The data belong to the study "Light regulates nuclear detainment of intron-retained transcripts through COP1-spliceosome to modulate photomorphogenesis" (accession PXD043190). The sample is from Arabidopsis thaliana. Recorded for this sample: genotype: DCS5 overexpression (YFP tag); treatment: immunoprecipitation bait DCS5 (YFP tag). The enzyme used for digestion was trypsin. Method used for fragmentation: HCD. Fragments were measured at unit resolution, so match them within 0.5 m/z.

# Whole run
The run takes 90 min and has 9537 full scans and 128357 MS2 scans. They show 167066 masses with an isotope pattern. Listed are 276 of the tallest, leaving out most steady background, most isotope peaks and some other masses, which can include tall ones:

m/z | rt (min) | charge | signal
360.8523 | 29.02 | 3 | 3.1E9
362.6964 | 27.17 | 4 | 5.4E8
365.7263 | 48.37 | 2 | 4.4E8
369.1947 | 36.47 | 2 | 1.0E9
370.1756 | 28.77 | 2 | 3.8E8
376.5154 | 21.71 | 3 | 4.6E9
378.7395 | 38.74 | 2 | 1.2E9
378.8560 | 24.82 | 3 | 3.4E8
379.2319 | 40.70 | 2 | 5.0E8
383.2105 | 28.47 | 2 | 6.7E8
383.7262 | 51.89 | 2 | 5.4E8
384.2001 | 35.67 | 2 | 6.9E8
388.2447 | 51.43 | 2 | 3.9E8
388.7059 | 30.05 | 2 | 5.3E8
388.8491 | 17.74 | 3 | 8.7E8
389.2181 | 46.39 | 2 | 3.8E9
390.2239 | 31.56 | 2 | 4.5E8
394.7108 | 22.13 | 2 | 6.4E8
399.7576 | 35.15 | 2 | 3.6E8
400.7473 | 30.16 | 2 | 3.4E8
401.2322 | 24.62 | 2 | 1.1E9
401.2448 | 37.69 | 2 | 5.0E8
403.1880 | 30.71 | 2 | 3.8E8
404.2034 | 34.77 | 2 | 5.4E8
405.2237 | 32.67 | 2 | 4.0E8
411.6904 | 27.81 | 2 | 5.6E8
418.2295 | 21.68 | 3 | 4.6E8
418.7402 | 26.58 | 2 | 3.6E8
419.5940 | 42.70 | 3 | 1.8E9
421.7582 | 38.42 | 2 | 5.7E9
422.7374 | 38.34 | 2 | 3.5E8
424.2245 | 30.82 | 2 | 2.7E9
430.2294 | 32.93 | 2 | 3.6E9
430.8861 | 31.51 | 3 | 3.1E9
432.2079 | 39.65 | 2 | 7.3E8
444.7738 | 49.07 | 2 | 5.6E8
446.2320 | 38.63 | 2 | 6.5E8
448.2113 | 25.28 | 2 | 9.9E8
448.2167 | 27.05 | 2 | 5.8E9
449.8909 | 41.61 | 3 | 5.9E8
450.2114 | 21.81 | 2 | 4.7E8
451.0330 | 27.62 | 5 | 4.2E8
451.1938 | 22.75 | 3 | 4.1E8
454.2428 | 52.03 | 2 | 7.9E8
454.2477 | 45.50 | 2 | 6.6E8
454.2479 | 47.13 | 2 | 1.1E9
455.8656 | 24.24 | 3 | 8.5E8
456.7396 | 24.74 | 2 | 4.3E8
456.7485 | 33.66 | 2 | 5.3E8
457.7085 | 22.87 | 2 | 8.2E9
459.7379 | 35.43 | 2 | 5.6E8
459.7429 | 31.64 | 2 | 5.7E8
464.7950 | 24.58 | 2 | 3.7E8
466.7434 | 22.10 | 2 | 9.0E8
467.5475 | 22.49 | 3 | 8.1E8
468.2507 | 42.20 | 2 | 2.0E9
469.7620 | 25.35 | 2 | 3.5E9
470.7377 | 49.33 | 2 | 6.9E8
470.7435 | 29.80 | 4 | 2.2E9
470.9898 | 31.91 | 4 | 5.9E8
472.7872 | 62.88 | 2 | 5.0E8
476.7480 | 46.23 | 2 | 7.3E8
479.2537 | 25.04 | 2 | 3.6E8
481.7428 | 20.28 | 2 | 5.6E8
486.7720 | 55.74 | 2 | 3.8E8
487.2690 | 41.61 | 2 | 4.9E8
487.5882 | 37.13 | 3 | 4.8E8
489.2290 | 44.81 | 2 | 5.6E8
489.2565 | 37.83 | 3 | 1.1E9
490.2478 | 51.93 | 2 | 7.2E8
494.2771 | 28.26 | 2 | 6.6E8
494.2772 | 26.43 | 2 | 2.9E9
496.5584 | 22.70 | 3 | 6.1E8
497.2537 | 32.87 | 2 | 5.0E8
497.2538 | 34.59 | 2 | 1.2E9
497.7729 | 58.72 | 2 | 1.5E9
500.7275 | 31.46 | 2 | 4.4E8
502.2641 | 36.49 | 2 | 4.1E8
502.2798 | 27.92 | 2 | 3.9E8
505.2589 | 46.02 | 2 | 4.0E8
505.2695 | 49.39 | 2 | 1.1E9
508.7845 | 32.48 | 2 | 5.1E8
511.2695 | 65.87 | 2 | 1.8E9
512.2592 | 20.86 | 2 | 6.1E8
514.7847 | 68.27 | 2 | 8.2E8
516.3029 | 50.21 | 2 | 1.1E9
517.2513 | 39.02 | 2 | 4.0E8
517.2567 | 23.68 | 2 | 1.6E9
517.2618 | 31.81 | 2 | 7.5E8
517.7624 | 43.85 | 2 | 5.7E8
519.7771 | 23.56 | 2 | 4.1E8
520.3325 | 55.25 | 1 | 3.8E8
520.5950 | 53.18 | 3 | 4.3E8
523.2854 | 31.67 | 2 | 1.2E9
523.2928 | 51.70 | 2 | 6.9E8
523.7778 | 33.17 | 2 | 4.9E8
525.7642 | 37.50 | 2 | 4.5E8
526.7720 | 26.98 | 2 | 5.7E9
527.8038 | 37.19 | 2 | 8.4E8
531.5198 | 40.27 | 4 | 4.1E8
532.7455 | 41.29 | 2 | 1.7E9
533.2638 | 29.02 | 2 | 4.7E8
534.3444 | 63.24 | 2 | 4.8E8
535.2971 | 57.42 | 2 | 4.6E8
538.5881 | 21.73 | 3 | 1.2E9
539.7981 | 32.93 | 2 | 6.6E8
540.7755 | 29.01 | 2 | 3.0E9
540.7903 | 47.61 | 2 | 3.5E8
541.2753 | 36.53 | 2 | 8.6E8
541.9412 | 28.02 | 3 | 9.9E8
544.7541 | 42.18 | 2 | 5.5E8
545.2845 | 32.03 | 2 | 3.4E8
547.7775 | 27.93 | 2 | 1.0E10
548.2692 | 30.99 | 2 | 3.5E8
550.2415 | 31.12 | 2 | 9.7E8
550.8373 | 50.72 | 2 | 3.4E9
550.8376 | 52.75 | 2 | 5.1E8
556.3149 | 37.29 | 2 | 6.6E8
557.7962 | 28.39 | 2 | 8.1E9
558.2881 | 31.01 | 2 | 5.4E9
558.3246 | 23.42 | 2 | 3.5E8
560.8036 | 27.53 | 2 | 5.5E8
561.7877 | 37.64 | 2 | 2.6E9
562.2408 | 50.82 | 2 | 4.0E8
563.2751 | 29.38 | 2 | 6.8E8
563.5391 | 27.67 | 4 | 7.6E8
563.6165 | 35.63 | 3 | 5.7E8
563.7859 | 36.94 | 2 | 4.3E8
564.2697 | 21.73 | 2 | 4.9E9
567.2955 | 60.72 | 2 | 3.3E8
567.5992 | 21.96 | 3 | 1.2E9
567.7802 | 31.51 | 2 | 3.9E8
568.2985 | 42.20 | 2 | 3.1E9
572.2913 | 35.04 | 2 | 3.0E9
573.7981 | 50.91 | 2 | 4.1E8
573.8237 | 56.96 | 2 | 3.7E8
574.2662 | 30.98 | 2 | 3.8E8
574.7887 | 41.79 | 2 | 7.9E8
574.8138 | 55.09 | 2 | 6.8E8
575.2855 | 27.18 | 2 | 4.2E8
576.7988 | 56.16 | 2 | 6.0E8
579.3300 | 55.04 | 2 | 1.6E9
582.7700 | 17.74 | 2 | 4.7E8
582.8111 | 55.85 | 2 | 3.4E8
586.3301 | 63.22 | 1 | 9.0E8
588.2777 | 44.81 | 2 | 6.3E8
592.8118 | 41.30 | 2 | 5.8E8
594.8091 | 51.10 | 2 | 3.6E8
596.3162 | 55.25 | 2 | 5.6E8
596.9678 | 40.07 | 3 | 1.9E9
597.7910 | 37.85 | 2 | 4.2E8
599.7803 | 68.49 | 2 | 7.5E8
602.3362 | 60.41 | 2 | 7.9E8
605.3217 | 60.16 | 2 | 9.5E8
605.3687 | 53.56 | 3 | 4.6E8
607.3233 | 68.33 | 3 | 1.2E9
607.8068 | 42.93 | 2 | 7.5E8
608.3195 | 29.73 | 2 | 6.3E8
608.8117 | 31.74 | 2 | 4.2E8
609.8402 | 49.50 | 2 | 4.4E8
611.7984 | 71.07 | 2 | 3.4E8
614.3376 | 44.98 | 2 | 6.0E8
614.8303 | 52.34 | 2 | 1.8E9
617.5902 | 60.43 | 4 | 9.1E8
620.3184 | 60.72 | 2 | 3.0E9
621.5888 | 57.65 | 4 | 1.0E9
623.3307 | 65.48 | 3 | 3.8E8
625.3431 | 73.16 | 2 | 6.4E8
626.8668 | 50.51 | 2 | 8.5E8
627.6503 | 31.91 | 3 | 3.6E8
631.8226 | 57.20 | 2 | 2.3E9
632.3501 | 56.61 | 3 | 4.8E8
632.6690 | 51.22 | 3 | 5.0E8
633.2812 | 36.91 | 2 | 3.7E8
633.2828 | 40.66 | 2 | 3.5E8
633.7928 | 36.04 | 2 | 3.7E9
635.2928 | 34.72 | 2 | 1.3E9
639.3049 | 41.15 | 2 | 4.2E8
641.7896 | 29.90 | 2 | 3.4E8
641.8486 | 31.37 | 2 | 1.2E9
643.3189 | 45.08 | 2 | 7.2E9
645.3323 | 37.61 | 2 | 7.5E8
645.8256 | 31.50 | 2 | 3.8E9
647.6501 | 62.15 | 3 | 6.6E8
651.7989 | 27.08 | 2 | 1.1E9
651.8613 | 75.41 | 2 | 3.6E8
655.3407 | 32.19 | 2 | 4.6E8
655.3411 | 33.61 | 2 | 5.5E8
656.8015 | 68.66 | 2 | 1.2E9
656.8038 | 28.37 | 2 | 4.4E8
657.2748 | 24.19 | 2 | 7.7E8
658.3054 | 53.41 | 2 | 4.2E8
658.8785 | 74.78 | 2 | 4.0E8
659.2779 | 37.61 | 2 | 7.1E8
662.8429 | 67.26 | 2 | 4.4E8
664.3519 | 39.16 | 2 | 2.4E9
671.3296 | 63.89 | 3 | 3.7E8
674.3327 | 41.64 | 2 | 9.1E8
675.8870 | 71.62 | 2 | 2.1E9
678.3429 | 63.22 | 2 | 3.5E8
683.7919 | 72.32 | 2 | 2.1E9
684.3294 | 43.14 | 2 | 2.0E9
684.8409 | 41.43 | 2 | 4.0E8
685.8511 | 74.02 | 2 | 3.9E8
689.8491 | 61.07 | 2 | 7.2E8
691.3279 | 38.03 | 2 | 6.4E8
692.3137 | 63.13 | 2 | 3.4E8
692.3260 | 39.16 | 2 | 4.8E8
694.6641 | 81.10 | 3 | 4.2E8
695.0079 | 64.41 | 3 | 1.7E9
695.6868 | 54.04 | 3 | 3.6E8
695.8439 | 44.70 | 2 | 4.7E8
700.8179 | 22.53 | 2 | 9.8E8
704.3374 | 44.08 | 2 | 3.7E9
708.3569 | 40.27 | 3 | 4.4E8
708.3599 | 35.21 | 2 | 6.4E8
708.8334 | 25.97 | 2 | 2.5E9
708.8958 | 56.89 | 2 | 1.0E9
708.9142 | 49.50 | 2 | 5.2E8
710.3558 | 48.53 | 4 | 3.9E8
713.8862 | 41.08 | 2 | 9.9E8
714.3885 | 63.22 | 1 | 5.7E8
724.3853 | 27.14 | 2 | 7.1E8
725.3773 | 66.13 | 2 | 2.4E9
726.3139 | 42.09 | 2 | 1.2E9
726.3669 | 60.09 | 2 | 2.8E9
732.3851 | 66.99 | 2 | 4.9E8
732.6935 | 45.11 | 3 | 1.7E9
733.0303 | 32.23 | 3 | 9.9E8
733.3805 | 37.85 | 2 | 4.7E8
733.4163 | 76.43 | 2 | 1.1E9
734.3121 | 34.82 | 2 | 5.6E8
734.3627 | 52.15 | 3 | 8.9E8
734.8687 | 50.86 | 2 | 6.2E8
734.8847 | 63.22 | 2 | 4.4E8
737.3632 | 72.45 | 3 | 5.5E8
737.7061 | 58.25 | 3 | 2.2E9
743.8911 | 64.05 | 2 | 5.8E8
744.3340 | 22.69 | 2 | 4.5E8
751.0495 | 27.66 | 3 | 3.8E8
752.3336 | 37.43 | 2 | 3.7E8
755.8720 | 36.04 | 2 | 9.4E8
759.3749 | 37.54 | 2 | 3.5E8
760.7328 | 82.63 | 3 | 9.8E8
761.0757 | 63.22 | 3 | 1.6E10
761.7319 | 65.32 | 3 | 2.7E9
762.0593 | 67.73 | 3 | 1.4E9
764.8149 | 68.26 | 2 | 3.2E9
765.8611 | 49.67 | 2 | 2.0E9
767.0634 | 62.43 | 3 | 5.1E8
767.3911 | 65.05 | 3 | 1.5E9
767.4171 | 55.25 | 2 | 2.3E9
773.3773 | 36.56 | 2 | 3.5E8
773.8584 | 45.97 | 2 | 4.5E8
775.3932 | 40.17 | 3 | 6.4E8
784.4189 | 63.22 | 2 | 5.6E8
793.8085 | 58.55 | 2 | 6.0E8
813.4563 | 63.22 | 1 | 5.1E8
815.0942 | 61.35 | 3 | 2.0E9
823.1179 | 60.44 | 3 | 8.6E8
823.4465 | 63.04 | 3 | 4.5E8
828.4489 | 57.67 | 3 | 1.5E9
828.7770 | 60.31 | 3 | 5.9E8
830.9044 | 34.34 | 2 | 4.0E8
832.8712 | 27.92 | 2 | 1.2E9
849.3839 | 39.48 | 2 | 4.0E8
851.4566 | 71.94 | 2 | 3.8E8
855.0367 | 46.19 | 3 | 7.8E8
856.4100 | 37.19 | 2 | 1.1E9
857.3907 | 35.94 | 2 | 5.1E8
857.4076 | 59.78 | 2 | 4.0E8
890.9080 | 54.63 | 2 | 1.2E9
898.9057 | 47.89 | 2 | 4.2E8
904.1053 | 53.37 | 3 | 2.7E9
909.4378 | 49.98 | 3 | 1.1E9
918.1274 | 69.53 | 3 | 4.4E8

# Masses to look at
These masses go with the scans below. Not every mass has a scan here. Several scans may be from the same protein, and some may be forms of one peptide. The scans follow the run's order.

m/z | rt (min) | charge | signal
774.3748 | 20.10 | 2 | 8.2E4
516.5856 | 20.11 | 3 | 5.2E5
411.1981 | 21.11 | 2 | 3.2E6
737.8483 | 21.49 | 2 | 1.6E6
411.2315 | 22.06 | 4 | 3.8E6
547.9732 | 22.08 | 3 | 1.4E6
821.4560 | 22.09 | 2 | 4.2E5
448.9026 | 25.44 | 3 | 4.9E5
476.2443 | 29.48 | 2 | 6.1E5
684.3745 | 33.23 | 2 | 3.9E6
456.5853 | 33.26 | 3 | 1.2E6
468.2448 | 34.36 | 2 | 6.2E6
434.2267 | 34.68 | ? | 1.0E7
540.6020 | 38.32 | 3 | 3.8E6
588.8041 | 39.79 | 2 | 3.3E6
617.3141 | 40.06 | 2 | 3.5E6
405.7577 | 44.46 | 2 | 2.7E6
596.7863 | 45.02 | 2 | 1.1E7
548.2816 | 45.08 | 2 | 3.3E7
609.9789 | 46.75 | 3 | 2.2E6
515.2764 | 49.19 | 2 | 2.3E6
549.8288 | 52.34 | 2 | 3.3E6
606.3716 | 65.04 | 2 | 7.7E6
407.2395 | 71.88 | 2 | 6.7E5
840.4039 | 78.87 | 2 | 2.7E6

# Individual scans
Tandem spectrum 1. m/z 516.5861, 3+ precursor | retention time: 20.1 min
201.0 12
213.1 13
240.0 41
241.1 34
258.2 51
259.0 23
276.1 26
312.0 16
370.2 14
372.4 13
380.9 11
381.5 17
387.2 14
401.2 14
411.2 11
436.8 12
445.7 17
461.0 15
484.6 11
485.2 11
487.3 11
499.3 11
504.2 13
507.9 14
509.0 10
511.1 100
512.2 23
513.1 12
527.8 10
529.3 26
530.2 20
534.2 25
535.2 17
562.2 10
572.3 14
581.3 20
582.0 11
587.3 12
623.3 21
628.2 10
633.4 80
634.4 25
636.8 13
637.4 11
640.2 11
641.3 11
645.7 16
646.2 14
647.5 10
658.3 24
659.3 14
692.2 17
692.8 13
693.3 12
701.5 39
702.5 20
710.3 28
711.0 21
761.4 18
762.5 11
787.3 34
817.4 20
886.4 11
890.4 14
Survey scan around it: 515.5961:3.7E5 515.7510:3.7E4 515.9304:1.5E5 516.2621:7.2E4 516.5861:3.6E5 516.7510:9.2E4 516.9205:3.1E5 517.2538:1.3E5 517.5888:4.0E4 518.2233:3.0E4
Annotation:
276.1  y2 +EK
534.2  y4 +EE
633.4  y5 +V
761.4  y6 +K
381.5  y6++
890.4  y7 +E
445.7  y7++
581.3  y10++ +AAE
710.3  y12++ +EE
258.2  b2 +KE
387.2  b3 +E
529.3  b5 +AA
658.3  b6 +E
787.3  b7 +E
507.9  b9++ +KV
701.5  b12++ +EEE
370.2  b3-NH3
572.3  b10++ or y10-H2O++
636.8  b11++ or y11-H2O++
634.4  y5 isotope
762.5  y6 isotope
Candidate: KEEAAEEKVEEEK, probability 99%
Source protein: Patellin-4 (PATL4, Q94C59)

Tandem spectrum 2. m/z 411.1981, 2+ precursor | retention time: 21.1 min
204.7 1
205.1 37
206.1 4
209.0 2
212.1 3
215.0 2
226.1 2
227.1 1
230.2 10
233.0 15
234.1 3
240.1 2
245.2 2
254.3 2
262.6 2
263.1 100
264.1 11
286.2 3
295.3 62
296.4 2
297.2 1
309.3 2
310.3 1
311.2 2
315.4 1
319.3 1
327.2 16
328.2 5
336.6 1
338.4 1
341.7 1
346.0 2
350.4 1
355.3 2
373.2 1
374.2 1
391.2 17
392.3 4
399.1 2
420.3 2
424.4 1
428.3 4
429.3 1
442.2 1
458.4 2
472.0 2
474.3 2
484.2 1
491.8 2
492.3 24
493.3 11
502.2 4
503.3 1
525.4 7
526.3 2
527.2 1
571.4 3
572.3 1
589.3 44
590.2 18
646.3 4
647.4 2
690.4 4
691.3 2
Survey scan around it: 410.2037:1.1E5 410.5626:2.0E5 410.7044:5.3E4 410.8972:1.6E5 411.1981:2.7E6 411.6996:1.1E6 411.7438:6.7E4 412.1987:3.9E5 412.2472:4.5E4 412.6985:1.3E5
Annotation:
263.1  y2 +PM[Oxidation]
391.2  y3 +K
492.3  y4 +T
589.3  y5 +P
295.3  y5++
690.4  y6 +T
233.0  b2 +MT
571.4  y5-H2O
205.1  a2
392.3  y3 isotope
590.2  y5 isotope
691.3  y6 isotope
Candidate: MTPTKPM[Oxidation], probability 99%
Source protein: Elongation factor 1-alpha 1 (A1, P0DH99)

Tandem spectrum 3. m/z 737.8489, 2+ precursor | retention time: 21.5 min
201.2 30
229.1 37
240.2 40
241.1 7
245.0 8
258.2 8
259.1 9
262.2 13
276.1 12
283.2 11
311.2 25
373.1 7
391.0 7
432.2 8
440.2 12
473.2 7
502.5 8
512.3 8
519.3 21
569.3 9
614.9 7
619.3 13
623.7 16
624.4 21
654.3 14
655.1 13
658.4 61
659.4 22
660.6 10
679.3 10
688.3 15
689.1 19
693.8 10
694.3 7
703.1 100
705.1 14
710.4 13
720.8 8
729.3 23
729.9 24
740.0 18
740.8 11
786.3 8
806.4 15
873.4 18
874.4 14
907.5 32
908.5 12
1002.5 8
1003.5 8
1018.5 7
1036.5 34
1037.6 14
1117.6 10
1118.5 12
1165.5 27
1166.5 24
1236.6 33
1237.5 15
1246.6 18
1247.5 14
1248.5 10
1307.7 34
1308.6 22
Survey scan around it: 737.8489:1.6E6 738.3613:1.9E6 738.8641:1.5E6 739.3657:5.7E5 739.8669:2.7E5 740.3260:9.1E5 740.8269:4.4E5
Annotation:
276.1  y2 +EK
432.2  y4 +GV
658.4  y6 +PE
786.3  y7 +K
873.4  y8 +S
1002.5  y9 +E
1117.6  y10 +D
1246.6  y11 +E
623.7  y11++
688.3  y12++ +E
229.1  b2 +VE
473.2  b4 +ED
689.1  b6 +ES
258.2  y2-H2O
259.1  y2-NH3
614.9  y11-H2O++
201.2  a2
659.4  y6 isotope
1247.5  y11 isotope
Candidate: VEEDESKPEGVEK, probability 99%
Source protein: Patellin-4 (PATL4, Q94C59)

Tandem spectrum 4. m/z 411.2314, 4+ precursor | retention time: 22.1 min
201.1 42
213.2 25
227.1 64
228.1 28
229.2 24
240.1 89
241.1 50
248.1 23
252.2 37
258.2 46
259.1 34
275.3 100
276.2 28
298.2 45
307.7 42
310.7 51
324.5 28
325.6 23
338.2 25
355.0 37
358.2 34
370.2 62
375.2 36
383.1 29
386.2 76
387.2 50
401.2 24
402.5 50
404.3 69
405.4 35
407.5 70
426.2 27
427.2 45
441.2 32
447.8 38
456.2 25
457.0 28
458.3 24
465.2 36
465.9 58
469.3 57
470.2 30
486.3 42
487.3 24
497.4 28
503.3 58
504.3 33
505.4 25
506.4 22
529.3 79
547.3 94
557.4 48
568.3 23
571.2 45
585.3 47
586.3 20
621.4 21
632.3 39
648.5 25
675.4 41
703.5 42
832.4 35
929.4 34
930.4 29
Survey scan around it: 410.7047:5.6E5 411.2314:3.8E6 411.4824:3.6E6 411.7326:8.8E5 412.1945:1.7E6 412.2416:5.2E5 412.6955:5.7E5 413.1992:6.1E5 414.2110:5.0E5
Annotation:
275.3  y2 +KK
404.3  y3 +E
503.3  y4 +V
632.3  y5 +E
703.5  y6 +A
832.4  y7 +E
465.2  y8++ +P
529.3  y9++ +K
258.2  b2 +KE
486.3  b4 +EV
585.3  b5 +V
568.3  b5-NH3
458.3  a4
586.3  b5 isotope
Candidate: KEEVVKPEAEVEKK, probability 99%
Source protein: Patellin-4 (PATL4, Q94C59)

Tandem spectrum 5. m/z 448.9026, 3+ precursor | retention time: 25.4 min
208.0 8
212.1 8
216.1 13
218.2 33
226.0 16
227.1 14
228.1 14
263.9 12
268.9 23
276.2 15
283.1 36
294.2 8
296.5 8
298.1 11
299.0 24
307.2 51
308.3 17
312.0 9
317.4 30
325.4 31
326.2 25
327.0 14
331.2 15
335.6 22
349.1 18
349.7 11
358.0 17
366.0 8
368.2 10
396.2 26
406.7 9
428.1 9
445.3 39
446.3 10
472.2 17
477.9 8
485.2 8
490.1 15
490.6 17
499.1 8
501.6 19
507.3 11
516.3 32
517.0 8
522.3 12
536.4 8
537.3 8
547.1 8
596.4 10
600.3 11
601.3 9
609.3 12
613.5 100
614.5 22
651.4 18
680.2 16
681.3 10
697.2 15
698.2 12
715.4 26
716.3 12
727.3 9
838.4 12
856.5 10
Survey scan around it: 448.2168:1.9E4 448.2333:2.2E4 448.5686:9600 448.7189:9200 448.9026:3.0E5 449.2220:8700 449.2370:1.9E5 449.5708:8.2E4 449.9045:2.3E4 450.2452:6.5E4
Annotation:
218.2  y2 +AK
331.2  y3 +L
445.3  y4 +N
516.3  y5 +A
613.5  y6 +P
307.2  y6++
727.3  y7 +N
490.1  b4
472.2  b4-H2O
216.1  a2
446.3  y4 isotope
614.5  y6 isotope
Candidate: QDVM[Oxidation]KNPANLAK, probability 99%
Source protein: FAM10 family protein At4g22670 (At4g22670, Q93YR3)

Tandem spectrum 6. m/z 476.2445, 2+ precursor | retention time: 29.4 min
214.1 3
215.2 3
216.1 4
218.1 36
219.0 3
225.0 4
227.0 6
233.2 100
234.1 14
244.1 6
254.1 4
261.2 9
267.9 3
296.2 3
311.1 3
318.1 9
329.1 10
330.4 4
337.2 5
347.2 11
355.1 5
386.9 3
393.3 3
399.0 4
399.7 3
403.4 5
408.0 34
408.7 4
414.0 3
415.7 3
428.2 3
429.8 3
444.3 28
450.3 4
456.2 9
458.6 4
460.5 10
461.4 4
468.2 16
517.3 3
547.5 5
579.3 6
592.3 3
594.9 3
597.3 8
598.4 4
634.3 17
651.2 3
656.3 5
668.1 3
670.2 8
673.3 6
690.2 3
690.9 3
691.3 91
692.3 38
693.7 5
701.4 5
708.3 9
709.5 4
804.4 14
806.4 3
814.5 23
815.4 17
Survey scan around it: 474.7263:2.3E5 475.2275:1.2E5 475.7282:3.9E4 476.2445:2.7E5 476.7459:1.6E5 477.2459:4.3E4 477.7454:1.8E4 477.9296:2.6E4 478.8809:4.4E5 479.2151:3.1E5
Annotation:
218.1  y2 +AK
347.2  y3 +E
634.3  y6 +SSL
691.3  y7 +G
804.4  y8 +I
261.2  b2 +M[Oxidation]I
318.1  b3 +G
329.1  y3-H2O
673.3  y7-H2O
233.2  a2
468.2  precursor-NH3++
692.3  y7 isotope
Candidate: M[Oxidation]IGSSLEAK, probability 99%
Source protein: Isoleucine--tRNA ligase, chloroplastic/mitochondrial (OVA2, Q8RXK8)

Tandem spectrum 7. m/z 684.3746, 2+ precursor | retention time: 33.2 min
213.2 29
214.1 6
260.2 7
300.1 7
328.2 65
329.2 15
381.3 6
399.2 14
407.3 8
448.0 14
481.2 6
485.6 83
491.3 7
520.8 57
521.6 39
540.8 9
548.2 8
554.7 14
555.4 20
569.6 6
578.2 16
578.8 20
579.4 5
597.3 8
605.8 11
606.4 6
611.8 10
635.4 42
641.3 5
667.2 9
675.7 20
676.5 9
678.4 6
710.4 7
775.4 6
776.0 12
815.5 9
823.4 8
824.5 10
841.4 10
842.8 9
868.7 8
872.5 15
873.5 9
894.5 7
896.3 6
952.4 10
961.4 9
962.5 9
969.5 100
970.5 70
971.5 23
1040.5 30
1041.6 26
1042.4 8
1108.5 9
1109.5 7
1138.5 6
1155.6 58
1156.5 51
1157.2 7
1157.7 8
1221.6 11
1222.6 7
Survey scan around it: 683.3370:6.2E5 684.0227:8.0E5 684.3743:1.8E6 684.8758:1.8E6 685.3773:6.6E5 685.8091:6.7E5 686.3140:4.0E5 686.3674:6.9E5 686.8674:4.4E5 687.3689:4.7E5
Annotation:
260.2  y2 +IK
407.3  y3 +F
678.4  y5 +RD
815.5  y6 +H
872.5  y7 +G
969.5  y8 +P
485.6  y8++
1040.5  y9 +A
520.8  y9++
1155.6  y10 +D
578.8  y10++
213.2  b2 +VI
328.2  b3 +D
399.2  b4 +A
961.4  b9
1108.5  b10 +F
554.7  b10++
1221.6  b11 +I
952.4  y8-NH3
1138.5  y10-NH3
381.3  b4-H2O
300.1  a3
675.7  precursor-H2O++
873.5  y7 isotope
970.5  y8 isotope
1109.5  b10 isotope
1156.5  y10 isotope
1222.6  b11 isotope
Candidate: VIDAPGHRDFIK, probability 99%
Source protein: Elongation factor 1-alpha 1 (A1, P0DH99)

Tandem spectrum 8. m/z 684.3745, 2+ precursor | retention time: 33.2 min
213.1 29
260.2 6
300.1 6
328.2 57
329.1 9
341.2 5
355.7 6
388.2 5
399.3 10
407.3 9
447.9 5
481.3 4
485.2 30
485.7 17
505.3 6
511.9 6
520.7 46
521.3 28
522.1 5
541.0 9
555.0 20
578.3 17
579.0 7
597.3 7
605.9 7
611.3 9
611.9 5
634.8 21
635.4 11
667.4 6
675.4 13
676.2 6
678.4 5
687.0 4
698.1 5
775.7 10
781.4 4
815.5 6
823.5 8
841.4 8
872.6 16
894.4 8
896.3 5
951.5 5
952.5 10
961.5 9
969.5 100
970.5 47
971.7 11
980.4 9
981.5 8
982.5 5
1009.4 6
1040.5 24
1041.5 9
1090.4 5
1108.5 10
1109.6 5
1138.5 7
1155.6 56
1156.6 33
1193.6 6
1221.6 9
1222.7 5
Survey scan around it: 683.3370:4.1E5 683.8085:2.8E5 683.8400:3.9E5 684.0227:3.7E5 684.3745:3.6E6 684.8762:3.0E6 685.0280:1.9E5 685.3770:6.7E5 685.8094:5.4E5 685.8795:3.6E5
The same precursor as scan 7 and at about the same time. Recurring here: that scan's y6, y7, y8, y8++, y9, y9++, y10 and y10++.
Annotation:
260.2  y2 +IK
407.3  y3 +F
678.4  y5 +RD
815.5  y6 +H
872.6  y7 +G
969.5  y8 +P
485.2  y8++
1040.5  y9 +A
520.7  y9++
1155.6  y10 +D
578.3  y10++
634.8  y11++ +I
213.1  b2 +VI
328.2  b3 +D
399.3  b4 +A
961.5  b9
481.3  b9++
1108.5  b10 +F
555.0  b10++
1221.6  b11 +I
611.3  b11++
505.3  y4-NH3
951.5  y8-H2O
952.5  y8-NH3
1138.5  y10-NH3
300.1  a3
675.4  precursor-H2O++
970.5  y8 isotope
1041.5  y9 isotope
1109.6  b10 isotope
1156.6  y10 isotope
1222.7  b11 isotope
Candidate: VIDAPGHRDFIK, probability 99%
Source protein: Elongation factor 1-alpha 1 (A1, P0DH99)

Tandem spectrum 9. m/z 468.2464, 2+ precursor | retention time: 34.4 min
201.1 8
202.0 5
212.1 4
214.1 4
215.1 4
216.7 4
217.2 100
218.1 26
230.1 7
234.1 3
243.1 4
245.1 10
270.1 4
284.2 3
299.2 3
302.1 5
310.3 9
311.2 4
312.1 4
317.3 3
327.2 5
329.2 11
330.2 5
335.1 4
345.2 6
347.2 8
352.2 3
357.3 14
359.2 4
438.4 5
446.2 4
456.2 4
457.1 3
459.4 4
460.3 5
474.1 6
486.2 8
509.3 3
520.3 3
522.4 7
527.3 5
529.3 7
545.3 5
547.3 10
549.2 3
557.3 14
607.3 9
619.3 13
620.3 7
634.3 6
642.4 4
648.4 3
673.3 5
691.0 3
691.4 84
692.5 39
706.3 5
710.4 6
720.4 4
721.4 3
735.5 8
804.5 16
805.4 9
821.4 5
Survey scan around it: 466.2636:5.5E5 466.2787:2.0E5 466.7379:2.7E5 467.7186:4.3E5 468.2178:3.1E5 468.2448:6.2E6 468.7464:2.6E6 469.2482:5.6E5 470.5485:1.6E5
Compared with scan 6, this peptide measures about 16.00 Da lighter. Recurring here: scan 6's y2, y3, y6, y7 and y8. Shifted by that mass: that scan's b2 to 245.1, b3 to 302.1.
Annotation:
218.1  y2 +AK
347.2  y3 +E
460.3  y4 +L
547.3  y5 +S
634.3  y6 +S
691.4  y7 +G
804.5  y8 +I
245.1  b2 +MI
302.1  b3 +G
201.1  y2-NH3
329.2  y3-H2O
529.3  y5-H2O
673.3  y7-H2O
284.2  b3-H2O
217.2  a2
692.5  y7 isotope
805.4  y8 isotope
Candidate: MIGSSLEAK, probability 99%
Source protein: Isoleucine--tRNA ligase, chloroplastic/mitochondrial (OVA2, Q8RXK8)

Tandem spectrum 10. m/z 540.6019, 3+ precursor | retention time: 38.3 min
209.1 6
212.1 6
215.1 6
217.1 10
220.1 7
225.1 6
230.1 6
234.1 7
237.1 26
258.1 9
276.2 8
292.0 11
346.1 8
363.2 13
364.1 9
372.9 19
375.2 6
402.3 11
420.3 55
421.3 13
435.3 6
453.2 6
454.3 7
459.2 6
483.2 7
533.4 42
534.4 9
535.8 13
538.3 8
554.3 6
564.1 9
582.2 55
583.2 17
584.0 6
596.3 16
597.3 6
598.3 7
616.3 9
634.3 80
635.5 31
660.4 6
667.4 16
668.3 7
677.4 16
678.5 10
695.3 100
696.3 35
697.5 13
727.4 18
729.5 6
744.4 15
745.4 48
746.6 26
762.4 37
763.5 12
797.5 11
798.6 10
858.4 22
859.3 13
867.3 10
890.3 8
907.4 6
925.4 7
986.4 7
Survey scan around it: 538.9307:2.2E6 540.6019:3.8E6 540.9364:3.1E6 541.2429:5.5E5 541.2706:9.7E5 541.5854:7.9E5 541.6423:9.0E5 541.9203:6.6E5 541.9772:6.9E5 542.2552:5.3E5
Annotation:
276.2  y2 +EK
363.2  y3 +S
420.3  y4 +G
533.4  y5 +I
634.3  y6 +T
762.4  y7 +Q
925.4  y8 +Y
237.1  b2 +VH
453.2  b4 +SE
582.2  b5 +E
695.3  b6 +L
858.4  b7 +Y
986.4  b8 +Q
402.3  y4-H2O
616.3  y6-H2O
744.4  y7-H2O
907.4  y8-H2O
454.3  y8-H2O++
435.3  b4-H2O
677.4  b6-H2O
209.1  a2
554.3  a5
667.4  a6
421.3  y4 isotope
534.4  y5 isotope
583.2  b5 isotope
635.5  y6 isotope
696.3  b6 isotope
763.5  y7 isotope
859.3  b7 isotope
Candidate: VHSEELYQTIGSEK, probability 99%
Source protein: Patellin-4 (PATL4, Q94C59)

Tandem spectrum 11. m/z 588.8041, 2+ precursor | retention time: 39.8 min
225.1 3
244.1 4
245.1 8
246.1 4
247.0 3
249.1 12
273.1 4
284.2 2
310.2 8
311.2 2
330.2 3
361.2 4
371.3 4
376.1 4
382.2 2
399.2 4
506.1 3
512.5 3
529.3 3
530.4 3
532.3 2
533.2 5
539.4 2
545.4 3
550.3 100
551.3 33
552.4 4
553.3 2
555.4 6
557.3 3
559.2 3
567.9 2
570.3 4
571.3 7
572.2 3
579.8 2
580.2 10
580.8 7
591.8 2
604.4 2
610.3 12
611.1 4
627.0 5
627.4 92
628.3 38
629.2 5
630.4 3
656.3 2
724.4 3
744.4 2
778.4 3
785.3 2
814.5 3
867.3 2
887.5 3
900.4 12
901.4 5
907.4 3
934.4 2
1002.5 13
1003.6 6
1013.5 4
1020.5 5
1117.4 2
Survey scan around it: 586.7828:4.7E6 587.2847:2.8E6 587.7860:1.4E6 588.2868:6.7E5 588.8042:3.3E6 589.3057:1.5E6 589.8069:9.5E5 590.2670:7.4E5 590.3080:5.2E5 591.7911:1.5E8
Annotation:
550.3  y4
778.4  y6 +ID
907.4  y7 +E
1020.5  y8 +L
399.2  b3 +RLE
627.4  b5 +ID
724.4  b6 +P
887.5  b7 +Y
1002.5  b8 +D
273.1  y2-NH3
532.3  y4-H2O
533.2  y4-NH3
382.2  b3-NH3
610.3  b5-NH3
371.3  a3
551.3  y4 isotope
611.1  b5-NH3 isotope
628.3  b5 isotope
1003.6  b8 isotope
Candidate: RLEIDPYDR, probability 99%
Source protein: Photosystem I assembly protein Ycf3 (ycf3, P61843)

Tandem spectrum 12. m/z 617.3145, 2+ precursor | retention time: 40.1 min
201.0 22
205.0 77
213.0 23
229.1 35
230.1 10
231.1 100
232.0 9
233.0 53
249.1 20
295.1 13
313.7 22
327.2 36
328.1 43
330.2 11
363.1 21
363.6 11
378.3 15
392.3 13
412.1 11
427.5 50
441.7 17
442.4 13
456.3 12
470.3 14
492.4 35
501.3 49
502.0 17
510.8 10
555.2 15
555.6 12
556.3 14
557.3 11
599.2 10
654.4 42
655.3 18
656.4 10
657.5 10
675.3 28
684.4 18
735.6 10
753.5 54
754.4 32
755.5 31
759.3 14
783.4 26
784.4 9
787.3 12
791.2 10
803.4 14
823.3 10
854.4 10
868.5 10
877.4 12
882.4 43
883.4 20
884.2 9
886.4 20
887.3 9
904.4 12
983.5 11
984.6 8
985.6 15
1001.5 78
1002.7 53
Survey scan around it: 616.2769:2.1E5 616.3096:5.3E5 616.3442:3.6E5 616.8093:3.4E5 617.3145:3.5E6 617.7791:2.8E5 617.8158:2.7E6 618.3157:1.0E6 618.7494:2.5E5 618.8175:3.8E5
Relative to scan 2, this peptide measures about 412.23 Da heavier. Shared peaks include scan 2's b2. Shifted by that mass, divided by the ion's charge: that scan's y2 to 675.3 (y6 here), y3 to 803.4 (y7 here), y4 to 904.4 (y8 here), y5 to 1001.5 (y9 here), y5++ to 501.3 (y9++ here).
Annotation:
249.1  y2 +ET
675.3  y6
803.4  y7 +K
904.4  y8 +T
1001.5  y9 +P
501.3  y9++
233.0  b2 +MT
330.2  b3 +P
787.3  b7
886.4  b8 +V
985.6  b9 +V
231.1  y2-H2O
983.5  y9-H2O
868.5  b8-H2O
205.0  a2
759.3  a7
887.3  b8 isotope
984.6  y9-H2O isotope
1002.7  y9 isotope
Candidate: MTPTKPMVVET, probability 99%
Source protein: Elongation factor 1-alpha 1 (A1, P0DH99)

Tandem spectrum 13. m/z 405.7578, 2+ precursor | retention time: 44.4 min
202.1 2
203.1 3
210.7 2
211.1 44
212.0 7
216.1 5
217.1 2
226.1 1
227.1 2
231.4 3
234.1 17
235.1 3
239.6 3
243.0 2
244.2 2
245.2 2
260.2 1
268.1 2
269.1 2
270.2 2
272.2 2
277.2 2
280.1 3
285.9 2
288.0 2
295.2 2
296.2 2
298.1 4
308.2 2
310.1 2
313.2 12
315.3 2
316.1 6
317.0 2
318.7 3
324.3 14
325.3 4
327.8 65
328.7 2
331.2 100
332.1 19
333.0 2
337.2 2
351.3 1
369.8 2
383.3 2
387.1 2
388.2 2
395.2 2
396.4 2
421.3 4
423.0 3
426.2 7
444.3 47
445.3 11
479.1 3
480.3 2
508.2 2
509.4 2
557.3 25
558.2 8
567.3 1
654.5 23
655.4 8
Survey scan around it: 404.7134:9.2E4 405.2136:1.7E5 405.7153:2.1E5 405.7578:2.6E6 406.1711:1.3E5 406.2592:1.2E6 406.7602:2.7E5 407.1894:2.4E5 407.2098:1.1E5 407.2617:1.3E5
Annotation:
234.1  y2 +SK
331.2  y3 +P
444.3  y4 +L
557.3  y5 +L
654.5  y6 +P
327.8  y6++
313.2  y3-H2O
426.2  y4-H2O
445.3  y4 isotope
558.2  y5 isotope
655.4  y6 isotope
Candidate: GVPLLPSK, probability 99%
Source protein: Patellin-4 (PATL4, Q94C59)

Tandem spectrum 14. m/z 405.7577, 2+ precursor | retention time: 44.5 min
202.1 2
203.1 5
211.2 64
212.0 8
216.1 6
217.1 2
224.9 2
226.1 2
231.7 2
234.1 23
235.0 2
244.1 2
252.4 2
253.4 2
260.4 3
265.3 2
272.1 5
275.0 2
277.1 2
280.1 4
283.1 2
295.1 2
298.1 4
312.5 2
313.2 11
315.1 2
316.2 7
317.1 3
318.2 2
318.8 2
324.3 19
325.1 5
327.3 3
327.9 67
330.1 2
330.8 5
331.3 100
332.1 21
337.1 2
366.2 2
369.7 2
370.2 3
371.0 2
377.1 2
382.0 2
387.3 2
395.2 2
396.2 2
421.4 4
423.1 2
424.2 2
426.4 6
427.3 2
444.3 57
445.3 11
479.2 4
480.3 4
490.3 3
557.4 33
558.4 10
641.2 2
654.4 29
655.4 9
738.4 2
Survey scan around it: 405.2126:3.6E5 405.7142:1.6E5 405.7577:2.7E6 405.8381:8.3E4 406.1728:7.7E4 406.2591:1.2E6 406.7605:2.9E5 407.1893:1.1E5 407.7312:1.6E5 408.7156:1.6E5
Same precursor as scan 13 and at about the same time. Shared peaks include scan 13's y2, y3, y4, y5, y6 and y6++.
Annotation:
234.1  y2 +SK
331.3  y3 +P
444.3  y4 +L
557.4  y5 +L
654.4  y6 +P
327.9  y6++
313.2  y3-H2O
426.4  y4-H2O
445.3  y4 isotope
558.4  y5 isotope
655.4  y6 isotope
Candidate: GVPLLPSK, probability 99%
Source protein: Patellin-4 (PATL4, Q94C59)

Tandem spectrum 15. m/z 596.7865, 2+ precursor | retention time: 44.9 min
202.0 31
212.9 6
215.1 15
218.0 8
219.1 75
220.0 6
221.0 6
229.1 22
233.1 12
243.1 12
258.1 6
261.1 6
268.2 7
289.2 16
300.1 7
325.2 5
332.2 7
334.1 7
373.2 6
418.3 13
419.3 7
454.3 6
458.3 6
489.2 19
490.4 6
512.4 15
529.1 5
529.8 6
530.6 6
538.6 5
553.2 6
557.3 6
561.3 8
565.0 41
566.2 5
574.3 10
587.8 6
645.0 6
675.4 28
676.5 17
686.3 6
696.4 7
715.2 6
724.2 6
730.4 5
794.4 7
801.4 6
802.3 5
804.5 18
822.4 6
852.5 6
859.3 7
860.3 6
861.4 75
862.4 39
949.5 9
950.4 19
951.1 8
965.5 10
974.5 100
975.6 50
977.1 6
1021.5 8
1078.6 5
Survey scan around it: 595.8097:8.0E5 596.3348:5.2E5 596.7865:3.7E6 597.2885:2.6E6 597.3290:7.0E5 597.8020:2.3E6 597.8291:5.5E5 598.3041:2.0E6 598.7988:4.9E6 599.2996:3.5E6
Annotation:
218.0  y2 +AK
289.2  y3 +A
418.3  y4 +E
489.2  y5 +A
675.4  y6 +W
804.5  y7 +E
861.4  y8 +G
974.5  y9 +L
561.3  y10++ +M[Oxidation]
219.1  b2 +AM[Oxidation]
332.2  b3 +L
686.3  b6-H2O
587.8  precursor-H2O++
490.4  y5 isotope
862.4  y8 isotope
975.6  y9 isotope
Candidate: AM[Oxidation]LGEWAEAAK, probability 99%
Source protein: FAM10 family protein At4g22670 (At4g22670, Q93YR3)

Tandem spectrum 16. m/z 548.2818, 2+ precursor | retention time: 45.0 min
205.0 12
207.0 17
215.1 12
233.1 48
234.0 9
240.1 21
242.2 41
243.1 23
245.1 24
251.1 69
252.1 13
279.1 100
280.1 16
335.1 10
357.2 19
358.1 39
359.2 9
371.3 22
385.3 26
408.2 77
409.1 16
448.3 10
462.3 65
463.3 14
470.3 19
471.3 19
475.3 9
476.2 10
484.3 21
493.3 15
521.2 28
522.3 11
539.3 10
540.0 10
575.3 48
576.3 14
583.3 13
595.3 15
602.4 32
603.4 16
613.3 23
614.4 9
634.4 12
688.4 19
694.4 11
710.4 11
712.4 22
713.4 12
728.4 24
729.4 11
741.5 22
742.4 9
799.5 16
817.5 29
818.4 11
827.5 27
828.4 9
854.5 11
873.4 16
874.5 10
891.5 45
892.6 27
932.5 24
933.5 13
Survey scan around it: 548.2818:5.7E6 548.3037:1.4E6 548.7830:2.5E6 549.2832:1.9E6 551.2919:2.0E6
Annotation:
205.0  y2 +VS
462.3  y4 +KE
575.3  y5 +I
688.4  y6 +I
817.5  y7 +E
932.5  y8 +D
279.1  b2 +YD
408.2  b3 +E
521.2  b4 +I
634.4  b5 +I
891.5  b7 +KE
799.5  y7-H2O
251.1  a2
539.3  precursor-H2O++
409.1  b3 isotope
463.3  y4 isotope
522.3  b4 isotope
576.3  y5 isotope
818.4  y7 isotope
892.6  b7 isotope
933.5  y8 isotope
Candidate: YDEIIKEVS, probability 99%
Source protein: Elongation factor 1-alpha 1 (A1, P0DH99)

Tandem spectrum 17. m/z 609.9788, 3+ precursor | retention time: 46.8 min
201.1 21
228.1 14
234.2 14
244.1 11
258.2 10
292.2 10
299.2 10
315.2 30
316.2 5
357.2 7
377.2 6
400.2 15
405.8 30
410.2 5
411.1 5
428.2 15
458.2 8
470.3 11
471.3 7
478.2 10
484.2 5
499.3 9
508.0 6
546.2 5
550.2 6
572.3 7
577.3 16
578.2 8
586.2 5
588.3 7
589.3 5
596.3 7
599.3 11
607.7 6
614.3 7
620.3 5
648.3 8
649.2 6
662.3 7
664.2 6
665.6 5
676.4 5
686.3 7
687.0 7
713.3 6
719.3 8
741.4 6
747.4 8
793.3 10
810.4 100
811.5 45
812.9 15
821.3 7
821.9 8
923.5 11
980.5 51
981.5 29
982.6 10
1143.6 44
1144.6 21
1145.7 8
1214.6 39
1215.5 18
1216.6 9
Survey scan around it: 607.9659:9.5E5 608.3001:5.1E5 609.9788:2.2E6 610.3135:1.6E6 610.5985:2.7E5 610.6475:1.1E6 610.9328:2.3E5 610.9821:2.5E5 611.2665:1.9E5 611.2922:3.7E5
Annotation:
234.2  y2 +SK
470.3  y4 +HV
599.3  y5 +E
713.3  y6 +N
357.2  y6++
810.4  y7 +P
923.5  y8 +L
980.5  y9 +G
1143.6  y10 +Y
572.3  y10++
1214.6  y11 +A
821.3  y15++
258.2  b3 +SVA
614.3  b6 +ENI
315.2  y3-H2O
793.3  y7-NH3
484.2  b5-NH3
596.3  b6-H2O
405.8  y11+++ or y7++
811.5  y7 isotope
981.5  y9 isotope
1144.6  y10 isotope
1215.5  y11 isotope
Candidate: SVAENIAYGLPNEHVSK, probability 99%
Source protein: ABC transporter B family member 28 (ABCB28, Q8LPQ6)

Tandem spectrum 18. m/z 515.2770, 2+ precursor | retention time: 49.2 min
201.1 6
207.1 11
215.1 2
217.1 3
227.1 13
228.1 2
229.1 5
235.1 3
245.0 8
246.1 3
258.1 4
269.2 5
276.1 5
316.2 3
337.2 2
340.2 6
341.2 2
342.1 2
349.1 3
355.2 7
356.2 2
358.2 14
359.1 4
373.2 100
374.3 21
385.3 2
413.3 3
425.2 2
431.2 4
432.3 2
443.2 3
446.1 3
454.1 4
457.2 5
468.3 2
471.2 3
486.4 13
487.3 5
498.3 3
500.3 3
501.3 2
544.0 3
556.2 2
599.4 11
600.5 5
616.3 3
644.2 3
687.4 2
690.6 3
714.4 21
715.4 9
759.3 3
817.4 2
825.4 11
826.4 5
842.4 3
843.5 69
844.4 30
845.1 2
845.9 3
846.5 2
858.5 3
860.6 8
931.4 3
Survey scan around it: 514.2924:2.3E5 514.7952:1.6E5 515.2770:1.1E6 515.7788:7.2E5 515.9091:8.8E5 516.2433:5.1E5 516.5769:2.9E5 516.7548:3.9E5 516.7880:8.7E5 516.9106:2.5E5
Annotation:
276.1  y2 +EK
373.2  y3 +P
486.4  y4 +L
599.4  y5 +L
714.4  y6 +D
358.2  y6++
843.5  y7 +E
316.2  b3 +SVE
431.2  b4 +D
355.2  y3-H2O
468.3  y4-H2O
825.4  y7-H2O
374.3  y3 isotope
487.3  y4 isotope
600.5  y5 isotope
715.4  y6 isotope
844.4  y7 isotope
Candidate: SVEDLLPEK, probability 99%
Source protein: Isoleucine--tRNA ligase, chloroplastic/mitochondrial (OVA2, Q8RXK8)

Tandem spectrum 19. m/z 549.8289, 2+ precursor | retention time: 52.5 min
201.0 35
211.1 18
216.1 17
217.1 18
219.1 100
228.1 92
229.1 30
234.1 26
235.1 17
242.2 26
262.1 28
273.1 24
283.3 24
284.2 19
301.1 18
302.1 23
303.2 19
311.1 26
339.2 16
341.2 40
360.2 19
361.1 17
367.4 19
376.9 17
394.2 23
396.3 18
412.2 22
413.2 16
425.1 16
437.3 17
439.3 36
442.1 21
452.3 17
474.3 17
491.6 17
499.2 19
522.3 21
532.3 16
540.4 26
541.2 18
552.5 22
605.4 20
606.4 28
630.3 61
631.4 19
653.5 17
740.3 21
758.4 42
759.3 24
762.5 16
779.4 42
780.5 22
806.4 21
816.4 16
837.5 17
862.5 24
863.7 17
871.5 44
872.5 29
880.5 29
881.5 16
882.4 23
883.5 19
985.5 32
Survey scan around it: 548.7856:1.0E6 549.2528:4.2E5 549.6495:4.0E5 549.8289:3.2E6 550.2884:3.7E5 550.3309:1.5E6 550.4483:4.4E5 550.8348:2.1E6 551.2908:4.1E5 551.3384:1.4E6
Annotation:
219.1  y2 +SL
630.3  y7
758.4  y8 +K
871.5  y9 +L
985.5  y10 +N
228.1  b2 +LN
341.2  b3 +L
779.4  b8
880.5  b9 +T
302.1  y3-H2O
211.1  b2-NH3
452.3  b4-NH3
605.4  b6-H2O
606.4  b6-NH3
762.5  b8-NH3
862.5  b9-H2O
631.4  y7 isotope
759.3  y8 isotope
780.5  b8 isotope
872.5  y9 isotope
881.5  b9 isotope
Candidate: LNLKPGGVTSL, probability 99%
Source protein: Patellin-4 (PATL4, Q94C59)

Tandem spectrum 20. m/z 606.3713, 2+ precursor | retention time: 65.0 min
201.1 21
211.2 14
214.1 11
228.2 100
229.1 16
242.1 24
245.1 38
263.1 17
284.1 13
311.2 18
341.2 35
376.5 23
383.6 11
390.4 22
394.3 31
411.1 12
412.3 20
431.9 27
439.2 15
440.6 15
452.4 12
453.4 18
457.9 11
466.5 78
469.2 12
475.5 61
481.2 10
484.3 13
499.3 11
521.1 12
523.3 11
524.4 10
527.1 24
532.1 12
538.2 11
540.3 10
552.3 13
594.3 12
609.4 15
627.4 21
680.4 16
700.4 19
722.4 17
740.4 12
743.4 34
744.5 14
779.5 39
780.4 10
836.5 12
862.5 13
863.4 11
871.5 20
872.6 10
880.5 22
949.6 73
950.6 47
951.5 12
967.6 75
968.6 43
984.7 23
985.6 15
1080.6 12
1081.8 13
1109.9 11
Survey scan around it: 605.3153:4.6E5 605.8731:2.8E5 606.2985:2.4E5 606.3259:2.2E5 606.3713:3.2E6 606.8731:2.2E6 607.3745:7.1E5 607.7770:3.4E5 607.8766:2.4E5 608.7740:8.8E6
Relative to scan 19, this peptide measures about 113.08 Da heavier. Recurring here: scan 19's b2, b3, b8 and b9. Moved by the same mass: that scan's y7 to 743.4 (y8 here), y8 to 871.5 (y9 here), y9 to 984.7 (y10 here).
Annotation:
245.1  y2 +LL
743.4  y8
871.5  y9 +K
984.7  y10 +L
228.2  b2 +LN
341.2  b3 +L
469.2  b4 +K
680.4  b7 +PGG
779.5  b8 +V
880.5  b9 +T
967.6  b10 +S
1080.6  b11 +L
211.2  b2-NH3
452.4  b4-NH3
862.5  b9-H2O
949.6  b10-H2O
744.5  y8 isotope
780.4  b8 isotope
872.6  y9 isotope
950.6  b10-H2O isotope
968.6  b10 isotope
985.6  y10 isotope
Candidate: LNLKPGGVTSLL, probability 99%
Source protein: Patellin-4 (PATL4, Q94C59)

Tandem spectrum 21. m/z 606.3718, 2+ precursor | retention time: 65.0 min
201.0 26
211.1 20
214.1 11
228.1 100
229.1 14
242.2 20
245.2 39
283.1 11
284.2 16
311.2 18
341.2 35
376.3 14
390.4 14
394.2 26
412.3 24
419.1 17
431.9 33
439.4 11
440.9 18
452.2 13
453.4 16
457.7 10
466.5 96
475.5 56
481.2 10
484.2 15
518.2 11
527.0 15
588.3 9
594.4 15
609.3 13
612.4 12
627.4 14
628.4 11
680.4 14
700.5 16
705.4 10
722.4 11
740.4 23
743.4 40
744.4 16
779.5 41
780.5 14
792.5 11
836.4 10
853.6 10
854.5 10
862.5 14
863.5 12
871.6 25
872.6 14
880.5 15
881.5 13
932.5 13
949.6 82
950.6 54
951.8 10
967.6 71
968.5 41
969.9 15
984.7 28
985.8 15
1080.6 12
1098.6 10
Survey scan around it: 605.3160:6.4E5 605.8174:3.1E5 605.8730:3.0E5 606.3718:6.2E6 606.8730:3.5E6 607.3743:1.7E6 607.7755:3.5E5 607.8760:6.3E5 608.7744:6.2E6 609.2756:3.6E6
Same precursor as scan 20 and at about the same time. The peaks in common include scan 20's b8, b9, b10, b11, y2, y8, y9 and y10.
Annotation:
245.2  y2 +LL
743.4  y8
871.6  y9 +K
984.7  y10 +L
1098.6  y11 +N
228.1  b2 +LN
341.2  b3 +L
680.4  b7
779.5  b8 +V
880.5  b9 +T
967.6  b10 +S
1080.6  b11 +L
854.5  y9-NH3
211.1  b2-NH3
452.2  b4-NH3
862.5  b9-H2O
949.6  b10-H2O
744.4  y8 isotope
780.5  b8 isotope
872.6  y9 isotope
950.6  b10-H2O isotope
968.5  b10 isotope
985.8  y10 isotope
Candidate: LNLKPGGVTSLL, probability 99%
Source protein: Patellin-4 (PATL4, Q94C59)

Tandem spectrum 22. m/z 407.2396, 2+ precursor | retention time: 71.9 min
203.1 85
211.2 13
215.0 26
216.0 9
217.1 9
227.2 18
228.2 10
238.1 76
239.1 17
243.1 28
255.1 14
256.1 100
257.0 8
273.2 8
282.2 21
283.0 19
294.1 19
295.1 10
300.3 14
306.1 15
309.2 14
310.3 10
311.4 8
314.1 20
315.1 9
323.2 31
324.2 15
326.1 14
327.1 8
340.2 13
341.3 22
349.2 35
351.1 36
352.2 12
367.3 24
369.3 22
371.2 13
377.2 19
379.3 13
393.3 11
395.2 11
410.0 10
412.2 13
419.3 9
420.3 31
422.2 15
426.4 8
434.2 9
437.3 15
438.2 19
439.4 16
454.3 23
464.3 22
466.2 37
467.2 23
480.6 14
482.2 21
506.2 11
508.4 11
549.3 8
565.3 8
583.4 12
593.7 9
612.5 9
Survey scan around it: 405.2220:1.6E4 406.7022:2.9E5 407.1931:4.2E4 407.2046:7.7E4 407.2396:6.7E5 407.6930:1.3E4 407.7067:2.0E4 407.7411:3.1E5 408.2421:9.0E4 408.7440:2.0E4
Annotation:
203.1  y2 +AL
256.1  b3 +GPT
369.3  b4 +L
482.2  b5 +L
238.1  b3-H2O
351.1  b4-H2O
352.2  b4-H2O isotope
Candidate: GPTLLEAL, probability 95%
Source protein: Elongation factor 1-alpha 1 (A1, P0DH99)

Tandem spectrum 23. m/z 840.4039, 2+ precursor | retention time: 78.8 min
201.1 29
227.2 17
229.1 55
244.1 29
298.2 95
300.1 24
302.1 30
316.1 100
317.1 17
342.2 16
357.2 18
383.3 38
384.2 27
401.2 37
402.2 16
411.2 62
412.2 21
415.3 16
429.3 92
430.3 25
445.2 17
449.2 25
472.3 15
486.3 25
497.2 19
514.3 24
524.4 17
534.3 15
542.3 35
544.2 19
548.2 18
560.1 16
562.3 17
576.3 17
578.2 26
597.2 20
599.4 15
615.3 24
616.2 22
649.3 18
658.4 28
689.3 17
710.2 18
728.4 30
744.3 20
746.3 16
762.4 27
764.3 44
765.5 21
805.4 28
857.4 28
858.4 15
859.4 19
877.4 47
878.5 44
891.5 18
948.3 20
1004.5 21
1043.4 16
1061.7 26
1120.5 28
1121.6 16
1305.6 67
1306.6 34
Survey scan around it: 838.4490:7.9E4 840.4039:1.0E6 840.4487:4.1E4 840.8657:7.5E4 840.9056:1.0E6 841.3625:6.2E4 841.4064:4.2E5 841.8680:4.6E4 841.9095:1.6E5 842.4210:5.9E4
Annotation:
229.1  b2 +ID
316.1  b3 +S
429.3  b4 +I
542.3  b5 +L
599.4  b6 +G
728.4  b7 +E
857.4  b8 +E
1004.5  b9 +F
1305.6  b12 +GED
244.1  y3-H2O
357.2  y4-H2O
805.4  y8-H2O
298.2  b3-H2O
411.2  b4-H2O
1043.4  b10-H2O
201.1  a2
401.2  a4
514.3  a5
412.2  b4-H2O isotope
430.3  b4 isotope
858.4  b8 isotope
1306.6  b12 isotope
Candidate: IDSILGEEFGEDLATA, probability 99%
Source protein: Patellin-4 (PATL4, Q94C59)

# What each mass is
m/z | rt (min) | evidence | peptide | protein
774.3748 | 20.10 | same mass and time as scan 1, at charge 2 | KEEAAEEKVEEEK | PATL4
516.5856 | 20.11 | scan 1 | KEEAAEEKVEEEK | PATL4
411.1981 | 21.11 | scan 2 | MTPTKPM[Oxidation] | A1
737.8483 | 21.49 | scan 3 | VEEDESKPEGVEK | PATL4
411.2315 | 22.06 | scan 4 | KEEVVKPEAEVEKK | PATL4
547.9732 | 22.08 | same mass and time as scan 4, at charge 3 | KEEVVKPEAEVEKK | PATL4
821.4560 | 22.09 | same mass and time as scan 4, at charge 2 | KEEVVKPEAEVEKK | PATL4
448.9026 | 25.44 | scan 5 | QDVM[Oxidation]KNPANLAK | At4g22670
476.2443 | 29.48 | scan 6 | M[Oxidation]IGSSLEAK | OVA2
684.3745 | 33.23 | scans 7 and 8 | VIDAPGHRDFIK | A1
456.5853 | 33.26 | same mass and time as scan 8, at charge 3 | VIDAPGHRDFIK | A1
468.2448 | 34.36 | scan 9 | MIGSSLEAK | OVA2
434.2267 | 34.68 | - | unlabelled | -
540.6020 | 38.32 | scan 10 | VHSEELYQTIGSEK | PATL4
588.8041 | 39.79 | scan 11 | RLEIDPYDR | ycf3
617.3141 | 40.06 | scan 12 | MTPTKPMVVET | A1
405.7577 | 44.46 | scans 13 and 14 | GVPLLPSK | PATL4
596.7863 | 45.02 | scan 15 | AM[Oxidation]LGEWAEAAK | At4g22670
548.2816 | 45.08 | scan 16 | YDEIIKEVS | A1
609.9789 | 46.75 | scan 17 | SVAENIAYGLPNEHVSK | ABCB28
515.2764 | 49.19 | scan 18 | SVEDLLPEK | OVA2
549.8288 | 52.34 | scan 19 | LNLKPGGVTSL | PATL4
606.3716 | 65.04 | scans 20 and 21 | LNLKPGGVTSLL | PATL4
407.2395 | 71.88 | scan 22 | GPTLLEAL | A1
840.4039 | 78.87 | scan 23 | IDSILGEEFGEDLATA | PATL4

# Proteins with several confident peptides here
- Scans 1, 3, 4, 10, 13, 14, 19, 20, 21 and 23: 8 peptides of Patellin-4 (PATL4, Q94C59). These scans cover residues 38-50, 103-129, 207-214, 253-268, 285-298 and 318-329 of its 540 residues.
- Scans 2, 7, 8, 12, 16 and 22: 5 peptides of Elongation factor 1-alpha 1 (A1, P0DH99). These scans cover residues 89-100, 167-175, 213-220 and 392-402 of its 449 residues.
- Scans 5 and 15: 2 peptides of FAM10 family protein At4g22670 (At4g22670, Q93YR3). These scans cover residues 202-212 and 408-419 of its 441 residues.
- Scans 6, 9 and 18: 2 peptides of Isoleucine--tRNA ligase, chloroplastic/mitochondrial (OVA2, Q8RXK8). These scans cover residues 630-638 and 967-975 of its 1093 residues.